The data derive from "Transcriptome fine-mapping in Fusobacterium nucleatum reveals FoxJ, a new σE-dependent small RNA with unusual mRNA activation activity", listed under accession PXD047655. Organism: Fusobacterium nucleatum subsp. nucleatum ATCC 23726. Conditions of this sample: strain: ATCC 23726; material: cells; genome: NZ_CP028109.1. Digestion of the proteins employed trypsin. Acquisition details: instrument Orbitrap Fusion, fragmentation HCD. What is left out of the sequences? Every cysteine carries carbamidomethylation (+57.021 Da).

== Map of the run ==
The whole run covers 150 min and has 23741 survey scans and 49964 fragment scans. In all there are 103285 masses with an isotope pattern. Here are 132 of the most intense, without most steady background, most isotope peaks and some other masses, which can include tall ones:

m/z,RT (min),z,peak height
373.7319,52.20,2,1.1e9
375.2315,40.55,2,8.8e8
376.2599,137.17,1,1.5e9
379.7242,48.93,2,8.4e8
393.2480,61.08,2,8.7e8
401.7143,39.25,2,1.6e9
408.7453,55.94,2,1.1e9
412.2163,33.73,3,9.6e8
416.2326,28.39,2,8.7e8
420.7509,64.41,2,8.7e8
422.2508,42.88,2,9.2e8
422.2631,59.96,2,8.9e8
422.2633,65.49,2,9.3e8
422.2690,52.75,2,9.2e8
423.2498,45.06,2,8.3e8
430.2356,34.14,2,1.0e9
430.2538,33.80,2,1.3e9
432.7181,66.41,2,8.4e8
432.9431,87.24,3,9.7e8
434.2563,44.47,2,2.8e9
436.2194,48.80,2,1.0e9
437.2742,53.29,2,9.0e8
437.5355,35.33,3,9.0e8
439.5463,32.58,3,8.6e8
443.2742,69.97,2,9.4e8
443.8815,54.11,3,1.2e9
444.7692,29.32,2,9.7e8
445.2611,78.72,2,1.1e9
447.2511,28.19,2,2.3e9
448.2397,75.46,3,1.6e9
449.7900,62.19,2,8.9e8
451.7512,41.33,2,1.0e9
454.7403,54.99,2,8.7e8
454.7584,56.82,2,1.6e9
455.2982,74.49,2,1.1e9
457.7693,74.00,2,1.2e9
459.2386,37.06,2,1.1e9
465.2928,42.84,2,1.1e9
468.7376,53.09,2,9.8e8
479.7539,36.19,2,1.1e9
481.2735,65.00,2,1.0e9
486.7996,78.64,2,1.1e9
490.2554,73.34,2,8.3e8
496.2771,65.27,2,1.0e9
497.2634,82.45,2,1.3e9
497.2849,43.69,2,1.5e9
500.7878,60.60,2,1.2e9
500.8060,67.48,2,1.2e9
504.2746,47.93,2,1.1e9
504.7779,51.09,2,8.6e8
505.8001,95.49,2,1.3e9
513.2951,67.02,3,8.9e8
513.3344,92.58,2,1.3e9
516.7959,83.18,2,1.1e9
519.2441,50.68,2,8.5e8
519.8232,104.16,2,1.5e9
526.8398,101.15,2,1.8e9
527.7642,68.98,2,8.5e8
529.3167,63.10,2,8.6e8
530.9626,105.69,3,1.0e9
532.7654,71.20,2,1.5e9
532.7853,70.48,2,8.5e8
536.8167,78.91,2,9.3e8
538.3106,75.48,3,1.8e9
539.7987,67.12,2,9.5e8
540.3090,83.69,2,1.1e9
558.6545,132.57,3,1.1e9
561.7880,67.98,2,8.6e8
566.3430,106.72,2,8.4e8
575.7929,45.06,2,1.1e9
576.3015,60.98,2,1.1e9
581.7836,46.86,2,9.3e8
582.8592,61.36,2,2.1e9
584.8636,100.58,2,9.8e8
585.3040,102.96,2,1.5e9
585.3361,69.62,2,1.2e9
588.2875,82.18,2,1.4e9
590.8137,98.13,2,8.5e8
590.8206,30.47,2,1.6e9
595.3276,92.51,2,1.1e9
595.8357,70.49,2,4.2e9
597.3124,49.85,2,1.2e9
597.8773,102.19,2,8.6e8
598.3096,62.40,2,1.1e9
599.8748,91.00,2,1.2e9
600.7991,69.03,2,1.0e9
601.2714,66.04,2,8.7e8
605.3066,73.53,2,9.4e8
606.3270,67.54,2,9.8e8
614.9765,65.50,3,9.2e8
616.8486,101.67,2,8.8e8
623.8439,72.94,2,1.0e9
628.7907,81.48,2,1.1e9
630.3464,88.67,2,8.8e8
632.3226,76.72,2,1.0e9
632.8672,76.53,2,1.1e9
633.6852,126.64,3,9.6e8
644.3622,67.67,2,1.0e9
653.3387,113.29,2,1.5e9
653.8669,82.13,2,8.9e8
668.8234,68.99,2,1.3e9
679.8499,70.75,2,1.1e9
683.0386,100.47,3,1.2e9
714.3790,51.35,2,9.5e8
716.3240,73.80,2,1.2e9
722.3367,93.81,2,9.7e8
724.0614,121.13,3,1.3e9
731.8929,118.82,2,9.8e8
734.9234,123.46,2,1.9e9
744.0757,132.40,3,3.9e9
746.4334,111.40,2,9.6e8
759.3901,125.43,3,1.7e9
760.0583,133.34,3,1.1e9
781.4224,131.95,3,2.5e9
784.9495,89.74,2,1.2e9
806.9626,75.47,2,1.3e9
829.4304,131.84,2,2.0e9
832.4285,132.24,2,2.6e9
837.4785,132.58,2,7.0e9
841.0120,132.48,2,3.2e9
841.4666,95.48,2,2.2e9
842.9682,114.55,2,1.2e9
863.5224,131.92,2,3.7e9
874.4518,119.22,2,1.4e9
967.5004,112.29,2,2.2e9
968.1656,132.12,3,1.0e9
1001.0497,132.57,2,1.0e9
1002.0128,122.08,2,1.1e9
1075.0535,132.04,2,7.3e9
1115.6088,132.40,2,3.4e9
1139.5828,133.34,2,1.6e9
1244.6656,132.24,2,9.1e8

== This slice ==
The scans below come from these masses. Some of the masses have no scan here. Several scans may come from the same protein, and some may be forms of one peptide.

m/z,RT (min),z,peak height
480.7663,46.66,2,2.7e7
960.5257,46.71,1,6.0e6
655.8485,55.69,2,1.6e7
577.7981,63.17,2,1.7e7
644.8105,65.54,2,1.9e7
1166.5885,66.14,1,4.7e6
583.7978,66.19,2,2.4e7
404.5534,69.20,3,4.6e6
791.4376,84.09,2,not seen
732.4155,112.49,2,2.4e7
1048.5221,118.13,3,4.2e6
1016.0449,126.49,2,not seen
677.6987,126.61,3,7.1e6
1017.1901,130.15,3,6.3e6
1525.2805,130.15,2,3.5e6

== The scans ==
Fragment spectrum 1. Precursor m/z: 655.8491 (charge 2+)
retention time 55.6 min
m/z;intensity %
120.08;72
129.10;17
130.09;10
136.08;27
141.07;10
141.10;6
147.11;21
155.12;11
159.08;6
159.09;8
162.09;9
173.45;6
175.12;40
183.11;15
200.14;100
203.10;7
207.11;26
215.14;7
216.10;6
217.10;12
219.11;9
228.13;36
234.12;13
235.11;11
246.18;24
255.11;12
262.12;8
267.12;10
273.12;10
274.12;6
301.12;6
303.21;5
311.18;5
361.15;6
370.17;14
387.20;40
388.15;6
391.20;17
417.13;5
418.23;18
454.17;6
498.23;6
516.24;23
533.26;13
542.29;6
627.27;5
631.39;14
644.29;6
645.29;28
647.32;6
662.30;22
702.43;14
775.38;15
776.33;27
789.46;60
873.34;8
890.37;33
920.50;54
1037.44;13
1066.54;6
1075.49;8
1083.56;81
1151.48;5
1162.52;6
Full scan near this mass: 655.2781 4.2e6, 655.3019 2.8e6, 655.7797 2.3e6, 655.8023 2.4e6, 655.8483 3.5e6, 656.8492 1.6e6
Fragment ions: {"y_1 +R": 175.12, "y_2 +K": 303.21, "y_5 +SQI": 631.39, "y_6 +A": 702.43, "y_7 +S": 789.46, "y_8 +M": 920.50, "y_9 +Y": 1083.56, "y_9(2+)": 542.29, "b_2 +NI": 228.13, "b_3 +Y": 391.20, "y_9-NH3": 1066.54, "b_6-H2O": 662.30, "a_2": 200.14, "internal SQ": 216.10, "imm Y": 136.08}
Top candidate: NIYMSASQIKR - confident, 99%
From: Transcription termination factor Rho (rho, Q8RG42)
Another precursor seems to contribute: GTNFNMEEPDR/2 at m/z 655.28, with b_2 159.08, b_3 273.12, y_3 387.20, y_4 516.24, y_5 645.29, y_6 776.33, y_7 890.37, y_8 1037.44, y_9 1151.48

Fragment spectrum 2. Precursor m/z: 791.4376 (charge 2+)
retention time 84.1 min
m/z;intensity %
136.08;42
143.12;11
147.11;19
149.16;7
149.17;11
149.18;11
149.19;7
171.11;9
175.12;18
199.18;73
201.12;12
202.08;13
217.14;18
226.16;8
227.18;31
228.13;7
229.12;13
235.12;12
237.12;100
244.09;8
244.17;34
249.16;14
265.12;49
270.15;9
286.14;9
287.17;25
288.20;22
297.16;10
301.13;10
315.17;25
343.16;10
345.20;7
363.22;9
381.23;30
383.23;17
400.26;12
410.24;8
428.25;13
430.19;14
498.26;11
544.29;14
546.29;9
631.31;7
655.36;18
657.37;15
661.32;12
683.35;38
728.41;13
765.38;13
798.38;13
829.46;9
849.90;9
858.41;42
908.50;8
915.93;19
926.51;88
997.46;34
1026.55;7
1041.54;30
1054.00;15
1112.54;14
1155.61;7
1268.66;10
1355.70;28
Fragment ions: {"y_1 +K": 147.11, "y_2 +P": 244.17, "y_3 +H": 381.23, "y_4 +Y": 544.29, "y_5 +L": 657.37, "y_6 +A": 728.41, "y_7 +T": 829.46, "y_8 +P": 926.51, "y_9 +D": 1041.54, "y_12 +GGI": 1268.66, "y_13 +S": 1355.70, "b_2 +LL": 227.18, "b_5 +SGG": 428.25, "y_2-H2O": 226.16, "y_3-H2O": 363.22, "y_8-H2O": 908.50, "b_5-H2O": 410.24, "a_2": 199.18, "a_5": 400.26, "internal SGG": 202.08, "internal GGI": 228.13, "internal PTA": 270.15, "internal GID": 286.14, "internal LSGG": 315.17, "internal GGID": 343.16, "internal PTAL": 383.23, "internal PTALY": 546.29, "internal PTALYH": 683.35, "imm Y": 136.08}
Top candidate: LLSGGIDPTALYHPK - confident, 99%
From: Transcription termination factor Rho (rho, Q8RG42)

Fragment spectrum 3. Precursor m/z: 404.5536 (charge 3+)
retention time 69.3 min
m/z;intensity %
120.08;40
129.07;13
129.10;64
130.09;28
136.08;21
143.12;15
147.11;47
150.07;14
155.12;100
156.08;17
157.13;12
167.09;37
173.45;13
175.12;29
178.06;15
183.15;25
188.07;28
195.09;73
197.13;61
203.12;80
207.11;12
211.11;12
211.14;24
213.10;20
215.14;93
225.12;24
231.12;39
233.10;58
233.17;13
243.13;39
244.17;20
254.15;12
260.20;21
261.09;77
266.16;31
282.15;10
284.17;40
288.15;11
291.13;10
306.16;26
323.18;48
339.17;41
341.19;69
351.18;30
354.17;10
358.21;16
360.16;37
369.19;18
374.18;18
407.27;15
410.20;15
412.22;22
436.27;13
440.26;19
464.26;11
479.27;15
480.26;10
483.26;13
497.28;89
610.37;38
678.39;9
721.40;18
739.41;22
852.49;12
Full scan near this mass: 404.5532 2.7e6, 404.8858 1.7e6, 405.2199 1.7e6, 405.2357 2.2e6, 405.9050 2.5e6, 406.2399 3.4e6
Fragment ions: {"y_1 +K": 147.11, "y_2 +H": 284.17, "y_3 +G": 341.19, "y_4 +V": 440.26, "y_5 +G": 497.28, "y_6 +I": 610.37, "y_7 +E": 739.41, "y_8 +I": 852.49, "b_2 +VM": 231.12, "b_3 +E": 360.16, "y_1-H2O": 129.10, "y_1-NH3": 130.09, "y_2-H2O": 266.16, "y_3-H2O": 323.18, "y_5-NH3": 480.26, "y_7-H2O": 721.40, "a_2": 203.12, "internal GVGH": 351.18, "internal MEI": 374.18}
Top candidate: VMEIEIGVGHK - confident, 99%
From: a variant or close relative of Transcription termination factor Rho (rho, Q8RG42)

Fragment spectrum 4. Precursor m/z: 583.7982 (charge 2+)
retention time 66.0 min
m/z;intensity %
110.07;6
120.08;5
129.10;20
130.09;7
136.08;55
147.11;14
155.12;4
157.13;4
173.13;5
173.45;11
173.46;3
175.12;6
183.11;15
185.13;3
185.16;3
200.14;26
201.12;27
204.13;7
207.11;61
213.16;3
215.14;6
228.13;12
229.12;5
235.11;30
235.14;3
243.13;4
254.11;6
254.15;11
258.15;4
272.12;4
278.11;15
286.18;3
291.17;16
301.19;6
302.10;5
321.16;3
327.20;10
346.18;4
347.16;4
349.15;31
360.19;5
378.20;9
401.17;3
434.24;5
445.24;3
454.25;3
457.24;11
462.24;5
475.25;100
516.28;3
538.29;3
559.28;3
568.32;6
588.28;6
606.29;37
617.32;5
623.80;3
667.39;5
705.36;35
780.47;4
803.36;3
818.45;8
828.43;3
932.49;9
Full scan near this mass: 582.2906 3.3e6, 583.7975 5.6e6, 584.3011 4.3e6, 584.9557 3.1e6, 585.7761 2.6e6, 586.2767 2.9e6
Fragment ions: {"y_1 +K": 147.11, "y_2 +G": 204.13, "y_3 +S": 291.17, "y_4 +S": 378.20, "y_5 +P": 475.25, "y_6 +M": 606.29, "y_7 +V": 705.36, "y_8 +I": 818.45, "y_9 +N": 932.49, "b_2 +AY": 235.11, "b_3 +N": 349.15, "b_4 +I": 462.24, "y_1-H2O": 129.10, "y_1-NH3": 130.09, "y_4-H2O": 360.19, "y_5-H2O": 457.24, "y_6-H2O": 588.28, "a_2": 207.11, "a_3": 321.16, "a_4": 434.24, "internal IV-CO": 185.16, "internal NI-CO": 200.14, "internal IV": 213.16, "internal NI": 228.13, "internal PSS-H2O": 254.11, "internal PSS": 272.12, "internal YN": 278.11, "internal NIV": 327.20, "imm Y": 136.08}
Top candidate: AYNIVMPSSGK - confident, 99%
From: Transcription termination factor Rho (rho, Q8RG42)

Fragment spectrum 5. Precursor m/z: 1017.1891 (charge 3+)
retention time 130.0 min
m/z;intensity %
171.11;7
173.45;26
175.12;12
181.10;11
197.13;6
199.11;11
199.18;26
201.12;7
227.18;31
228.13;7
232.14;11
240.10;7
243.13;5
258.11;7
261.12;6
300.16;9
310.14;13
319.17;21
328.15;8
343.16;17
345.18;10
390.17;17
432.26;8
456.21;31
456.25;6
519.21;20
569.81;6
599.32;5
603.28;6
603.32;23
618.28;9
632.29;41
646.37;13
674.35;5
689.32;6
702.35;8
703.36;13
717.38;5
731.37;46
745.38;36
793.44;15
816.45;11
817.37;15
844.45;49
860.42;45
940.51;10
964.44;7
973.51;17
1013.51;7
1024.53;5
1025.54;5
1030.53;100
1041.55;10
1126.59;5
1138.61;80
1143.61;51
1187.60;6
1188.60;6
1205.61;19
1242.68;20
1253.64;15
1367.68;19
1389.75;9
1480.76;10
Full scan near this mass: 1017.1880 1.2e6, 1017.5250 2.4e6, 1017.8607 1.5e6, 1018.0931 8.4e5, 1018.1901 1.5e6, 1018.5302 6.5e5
Fragment ions: {"y_1 +R": 175.12, "y_2 +G": 232.14, "y_3 +S": 319.17, "y_4 +I": 432.26, "y_6 +GN": 603.32, "y_8 +EQ": 860.42, "y_9 +I": 973.51, "y_10 +G": 1030.53, "y_11 +L": 1143.61, "y_12 +V": 1242.68, "y_13 +F": 1389.75, "b_2 +VP": 197.13, "b_5 +YEE": 618.28, "b_7 +LI": 844.45, "b_10 +PTY": 1205.61, "y_10-NH3": 1013.51, "y_11-NH3": 1126.59, "b_9-H2O": 1024.53, "b_10-H2O": 1187.60, "a_7": 816.45, "internal LG": 171.11, "internal PT-H2O": 181.10, "internal PT": 199.11, "internal LI-CO": 199.18, "internal IS": 201.12, "internal LI": 227.18, "internal NI": 228.13, "internal EQ-H2O": 240.10, "internal EL": 243.13, "internal EQ": 258.11, "internal PY": 261.12, "internal GIE": 300.16, "internal PTE-H2O": 310.14, "internal PTE": 328.15, "internal PYE": 390.17, "internal PTEQ": 456.21, "internal PYEE": 519.21, "internal PTEQF": 603.28, "internal PYEEL": 632.29, "internal PTYPTE": 689.32, "internal PTEQFV": 702.35, "internal PYEELI": 745.38, "b_9-H2O iso1": 1025.54, "b_10-H2O iso1": 1188.60}
Top candidate: VPYEELIPTYPTEQFVLGIEQGNISGR - confident, 99%
From: Transcription termination factor Rho (rho, Q8RG42)

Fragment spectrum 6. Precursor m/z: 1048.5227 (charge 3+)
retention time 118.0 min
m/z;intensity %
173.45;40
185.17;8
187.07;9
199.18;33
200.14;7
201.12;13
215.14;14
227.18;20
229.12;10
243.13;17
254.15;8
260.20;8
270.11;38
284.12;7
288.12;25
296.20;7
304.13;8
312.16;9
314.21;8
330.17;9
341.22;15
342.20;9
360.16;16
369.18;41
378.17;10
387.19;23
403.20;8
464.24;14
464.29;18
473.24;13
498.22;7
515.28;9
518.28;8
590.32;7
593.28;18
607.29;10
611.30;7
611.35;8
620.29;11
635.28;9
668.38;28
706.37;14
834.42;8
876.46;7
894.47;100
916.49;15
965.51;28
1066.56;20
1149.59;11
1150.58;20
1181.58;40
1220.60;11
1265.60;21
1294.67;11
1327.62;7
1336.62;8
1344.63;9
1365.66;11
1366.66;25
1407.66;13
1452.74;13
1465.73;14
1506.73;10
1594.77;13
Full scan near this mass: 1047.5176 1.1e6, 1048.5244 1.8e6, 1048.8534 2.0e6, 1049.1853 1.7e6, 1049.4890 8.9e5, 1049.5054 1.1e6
Fragment ions: {"y_2 +LK": 260.20, "y_4 +GF": 464.29, "y_5 +F": 611.35, "y_6 +G": 668.38, "y_8 +PE": 894.47, "y_9 +A": 965.51, "y_10 +T": 1066.56, "y_11 +D": 1181.58, "y_12 +L": 1294.67, "y_14 +GT": 1452.74, "b_2 +II": 227.18, "b_3 +S": 314.21, "b_5 +NS": 515.28, "b_12": 1344.63, "y_8-H2O": 876.46, "y_28-H2O(2+)": 1506.73, "b_3-H2O": 296.20, "a_2": 199.18, "internal PEG": 284.12, "internal SLE-H2O": 312.16, "internal SLE": 330.17, "internal PEGFGF": 635.28}
Top candidate: IISNSLEENNTELAYGTLDTAPEGFGFLK - possible, 50%; else LISNSLEENNTELAYGTLDTAPEGFGFLK - possible, 50%
From: Transcription termination factor Rho (rho, Q8RG42)
Another precursor seems to contribute: DATVLEVTDGCLLIETSEK/2 at m/z 1047.02, with b_2 187.07, b_3 288.12, b_4 387.19, y_4 464.24, y_5 593.28, y_6 706.37, y_10 1149.59, y_12 1365.66

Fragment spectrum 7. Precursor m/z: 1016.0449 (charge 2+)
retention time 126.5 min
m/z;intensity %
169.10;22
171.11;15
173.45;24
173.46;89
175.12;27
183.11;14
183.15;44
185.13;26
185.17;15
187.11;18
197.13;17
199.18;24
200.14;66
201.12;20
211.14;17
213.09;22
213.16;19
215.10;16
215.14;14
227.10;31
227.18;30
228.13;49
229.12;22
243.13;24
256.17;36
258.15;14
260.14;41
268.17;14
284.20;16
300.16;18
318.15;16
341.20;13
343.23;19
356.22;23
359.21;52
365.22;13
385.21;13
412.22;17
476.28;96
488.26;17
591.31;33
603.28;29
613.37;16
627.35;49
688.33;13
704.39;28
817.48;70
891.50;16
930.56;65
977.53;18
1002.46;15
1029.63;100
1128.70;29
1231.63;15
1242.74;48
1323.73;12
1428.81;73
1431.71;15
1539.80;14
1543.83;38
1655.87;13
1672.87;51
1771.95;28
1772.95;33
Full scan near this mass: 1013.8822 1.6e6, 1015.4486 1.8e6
Fragment ions: {"y_1 +R": 175.12, "y_4 +SLT": 476.28, "y_5 +D": 591.31, "y_6 +L": 704.39, "y_7 +L": 817.48, "y_8 +I": 930.56, "y_9 +V": 1029.63, "y_10 +V": 1128.70, "y_11 +N": 1242.74, "y_13 +GE": 1428.81, "y_14 +D": 1543.83, "y_15 +E": 1672.87, "y_16 +V": 1771.95, "b_2 +MK": 260.14, "b_3 +V": 359.21, "b_4 +E": 488.26, "b_5 +D": 603.28, "b_9": 1002.46, "y_11-NH3(2+)": 613.37, "b_3-H2O": 341.20, "internal SL-H2O": 183.11, "internal VI-CO": 185.17, "internal LT-H2O": 197.13, "internal IL-CO": 199.18, "internal SL": 201.12, "internal VI": 213.16, "internal LT": 215.14, "internal IL": 227.18, "internal VE": 229.12, "y_16 iso1": 1772.95}
Top candidate: MKVEDGENVVILLDSLTR - confident, 99%
From: Transcription termination factor Rho (rho, Q8RG42)

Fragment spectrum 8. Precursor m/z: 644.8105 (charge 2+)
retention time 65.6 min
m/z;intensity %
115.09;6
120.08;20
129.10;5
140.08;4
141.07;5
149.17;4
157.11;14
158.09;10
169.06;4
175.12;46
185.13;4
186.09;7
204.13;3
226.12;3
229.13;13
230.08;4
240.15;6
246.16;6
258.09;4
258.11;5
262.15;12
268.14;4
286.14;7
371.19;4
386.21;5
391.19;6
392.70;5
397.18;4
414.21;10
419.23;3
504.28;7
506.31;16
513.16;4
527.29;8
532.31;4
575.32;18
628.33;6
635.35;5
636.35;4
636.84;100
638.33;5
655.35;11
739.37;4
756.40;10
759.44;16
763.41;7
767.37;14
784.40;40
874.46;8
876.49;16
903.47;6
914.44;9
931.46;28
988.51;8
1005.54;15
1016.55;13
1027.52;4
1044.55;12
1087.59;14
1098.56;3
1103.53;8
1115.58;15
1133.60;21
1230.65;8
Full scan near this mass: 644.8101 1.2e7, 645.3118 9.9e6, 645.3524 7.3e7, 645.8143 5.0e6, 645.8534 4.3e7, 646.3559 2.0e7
Fragment ions: {"y_1 +R": 175.12, "y_2 +S": 262.15, "y_3 +E": 391.19, "y_4 +L": 504.28, "y_5 +A": 575.32, "y_7 +LA": 759.44, "y_8 +D": 874.46, "y_9 +N": 988.51, "y_10 +D": 1103.53, "b_2 +AN": 186.09, "y_1-H2O": 157.11, "b_2-NH3": 169.06, "b_5-NH3": 513.16, "a_2": 158.09, "internal DLAA": 371.19}
Top candidate: ANDNDLAALESR - confident, 99%
From: Transcription termination factor Rho (rho, Q8RG42)
Another precursor seems to contribute: RQELQEFIAR/2 at m/z 645.35, with y_2 246.16, b_3 414.21, y_4 506.31, b_4 527.29, y_5 635.35, b_5 655.35, y_6 763.41, b_6 784.40, y_7 876.49, b_7 931.46, y_8 1005.54, b_8 1044.55, b_9 1115.58, y_9 1133.60

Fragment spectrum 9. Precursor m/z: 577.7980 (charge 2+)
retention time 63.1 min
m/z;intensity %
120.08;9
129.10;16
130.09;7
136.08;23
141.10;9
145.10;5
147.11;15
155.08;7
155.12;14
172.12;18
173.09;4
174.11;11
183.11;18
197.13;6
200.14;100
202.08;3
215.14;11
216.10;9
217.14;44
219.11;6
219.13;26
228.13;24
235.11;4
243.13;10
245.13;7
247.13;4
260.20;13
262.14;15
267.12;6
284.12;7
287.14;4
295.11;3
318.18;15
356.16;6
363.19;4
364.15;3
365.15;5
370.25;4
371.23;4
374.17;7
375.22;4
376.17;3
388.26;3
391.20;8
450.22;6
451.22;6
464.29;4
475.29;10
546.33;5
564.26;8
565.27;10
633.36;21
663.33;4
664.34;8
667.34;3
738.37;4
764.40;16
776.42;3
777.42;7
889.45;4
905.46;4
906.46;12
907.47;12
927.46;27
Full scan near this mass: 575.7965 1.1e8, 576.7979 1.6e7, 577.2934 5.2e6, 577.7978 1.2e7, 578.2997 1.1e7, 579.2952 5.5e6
Relative to scan 1, this peptide measures about 156.10 Da lighter. Shared peaks include that scan's b_2 and b_3. Shifted by that mass: scan 1's y_2 to 147.11 (y_1 here), y_5 to 475.29 (y_4 here), y_6 to 546.33 (y_5 here), y_7 to 633.36 (y_6 here), y_8 to 764.40 (y_7 here).
Fragment ions: {"y_1 +K": 147.11, "y_2 +I": 260.20, "y_3 +Q": 388.26, "y_4 +S": 475.29, "y_5 +A": 546.33, "y_6 +S": 633.36, "y_7 +M": 764.40, "y_8 +Y": 927.46, "b_2 +NI": 228.13, "b_3 +Y": 391.20, "y_1-H2O": 129.10, "y_1-NH3": 130.09, "y_3-H2O": 370.25, "y_3-NH3": 371.23, "b_3-NH3": 374.17, "a_2": 200.14, "internal SQ": 216.10, "internal YM-CO": 267.12, "internal ASQ": 287.14, "internal YM": 295.11, "imm Y": 136.08}
Top candidate: NIYMSASQIK - confident, 99%
From: Transcription termination factor Rho (rho, Q8RG42)

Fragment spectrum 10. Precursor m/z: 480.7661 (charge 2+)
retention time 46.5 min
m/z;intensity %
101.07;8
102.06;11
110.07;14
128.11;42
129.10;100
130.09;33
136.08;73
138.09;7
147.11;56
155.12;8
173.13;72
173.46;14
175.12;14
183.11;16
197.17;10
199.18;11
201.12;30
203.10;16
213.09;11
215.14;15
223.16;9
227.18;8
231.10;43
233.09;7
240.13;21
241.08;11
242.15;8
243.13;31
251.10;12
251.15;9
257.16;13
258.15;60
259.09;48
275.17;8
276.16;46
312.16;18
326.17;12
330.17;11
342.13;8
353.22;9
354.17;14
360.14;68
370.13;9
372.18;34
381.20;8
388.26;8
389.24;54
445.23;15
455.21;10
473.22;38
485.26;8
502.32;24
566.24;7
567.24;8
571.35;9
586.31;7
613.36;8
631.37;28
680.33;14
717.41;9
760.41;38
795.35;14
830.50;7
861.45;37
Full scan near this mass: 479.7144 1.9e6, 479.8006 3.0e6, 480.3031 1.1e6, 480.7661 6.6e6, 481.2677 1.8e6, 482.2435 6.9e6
Fragment ions: {"y_1 +K": 147.11, "y_2 +E": 276.16, "y_3 +I": 389.24, "y_4 +I": 502.32, "y_5 +E": 631.37, "y_6 +E": 760.41, "y_7 +T": 861.45, "b_2 +VT": 201.12, "b_3 +E": 330.17, "y_1-H2O": 129.10, "y_1-NH3": 130.09, "y_2-H2O": 258.15, "y_5-H2O": 613.36, "b_2-H2O": 183.11, "b_3-H2O": 312.16, "a_2": 173.13, "internal TEE-H2O": 342.13, "internal EEI-H2O": 354.17, "internal TEE": 360.14, "internal EEI": 372.18, "internal TEEI": 473.22, "internal EEII": 485.26, "imm E": 102.06}
Top candidate: VTEEIIEK - confident, 99%
From: Transcription termination factor Rho (rho, Q8RG42)
Another precursor seems to contribute: KLESIIQK/2 at m/z 479.80, with y_2 275.17, y_3 388.26, b_5 571.35, y_6 717.41, y_7 830.50

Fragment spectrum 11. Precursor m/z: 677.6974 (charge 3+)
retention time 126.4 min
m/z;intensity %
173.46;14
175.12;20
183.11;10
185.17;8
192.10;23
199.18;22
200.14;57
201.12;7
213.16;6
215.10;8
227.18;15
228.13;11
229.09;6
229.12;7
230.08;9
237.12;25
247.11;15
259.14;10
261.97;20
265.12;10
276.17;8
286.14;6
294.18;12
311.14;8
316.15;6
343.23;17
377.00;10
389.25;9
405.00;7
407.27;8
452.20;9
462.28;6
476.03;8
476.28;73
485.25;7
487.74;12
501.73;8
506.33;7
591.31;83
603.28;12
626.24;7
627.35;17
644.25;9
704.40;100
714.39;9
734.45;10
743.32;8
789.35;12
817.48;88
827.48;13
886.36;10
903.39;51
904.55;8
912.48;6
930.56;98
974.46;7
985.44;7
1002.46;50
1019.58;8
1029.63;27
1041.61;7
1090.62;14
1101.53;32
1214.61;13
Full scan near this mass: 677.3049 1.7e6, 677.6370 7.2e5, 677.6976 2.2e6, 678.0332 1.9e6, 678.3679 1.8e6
The same neutral mass as scan 7, at another charge and at about the same time. Recurring here: scan 7's b_9, y_1, y_4, y_5, y_6, y_7, y_8 and y_9.
Fragment ions: {"y_1 +R": 175.12, "y_2 +T": 276.17, "y_3 +L": 389.25, "y_4 +S": 476.28, "y_5 +D": 591.31, "y_6 +L": 704.40, "y_7 +L": 817.48, "y_8 +I": 930.56, "y_9 +V": 1029.63, "b_5": 603.28, "b_7 +GE": 789.35, "b_8 +N": 903.39, "b_8(2+)": 452.20, "b_9 +V": 1002.46, "b_9(2+)": 501.73, "b_10 +V": 1101.53, "b_11 +I": 1214.61, "y_2-NH3": 259.14, "b_8-NH3": 886.36, "b_9-NH3": 985.44, "a_9": 974.46, "internal SL-H2O": 183.11, "internal VI-CO": 185.17, "internal IL-CO": 199.18, "internal SL": 201.12, "internal VI": 213.16, "internal IL": 227.18, "internal VE": 229.12, "internal LDS": 316.15}
Top candidate: MKVEDGENVVILLDSLTR - confident, 99%
From: Transcription termination factor Rho (rho, Q8RG42)
Another precursor seems to contribute: YTADGLLDVIFK/2 at m/z 677.87, with b_2 265.12, y_2 294.18, y_3 407.27, y_4 506.33, y_6 734.45, y_8 904.55, y_9 1019.58, y_10 1090.62

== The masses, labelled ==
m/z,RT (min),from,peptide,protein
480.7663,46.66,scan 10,VTEEIIEK,rho
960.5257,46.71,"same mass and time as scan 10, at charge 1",VTEEIIEK,rho
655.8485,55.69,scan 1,NIYMSASQIKR,rho
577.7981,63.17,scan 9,NIYMSASQIK,rho
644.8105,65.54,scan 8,ANDNDLAALESR,rho
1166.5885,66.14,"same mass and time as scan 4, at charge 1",AYNIVMPSSGK,rho
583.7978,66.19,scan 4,AYNIVMPSSGK,rho
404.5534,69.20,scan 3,VMEIEIGVGHK,a variant or close relative of rho
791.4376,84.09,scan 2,LLSGGIDPTALYHPK,rho
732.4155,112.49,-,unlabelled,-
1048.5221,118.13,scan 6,IISNSLEENNTELAYGTLDTAPEGFGFLK (I or L uncertain),rho
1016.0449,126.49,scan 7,MKVEDGENVVILLDSLTR,rho
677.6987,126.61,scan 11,MKVEDGENVVILLDSLTR,rho
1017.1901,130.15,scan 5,VPYEELIPTYPTEQFVLGIEQGNISGR,rho
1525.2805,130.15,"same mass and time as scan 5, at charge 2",VPYEELIPTYPTEQFVLGIEQGNISGR,rho

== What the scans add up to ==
- Scans 1, 2, 3, 4, 5, 6, 7, 8, 9, 10 and 11: 10 peptides of Transcription termination factor Rho (rho, Q8RG42) or of its close relatives.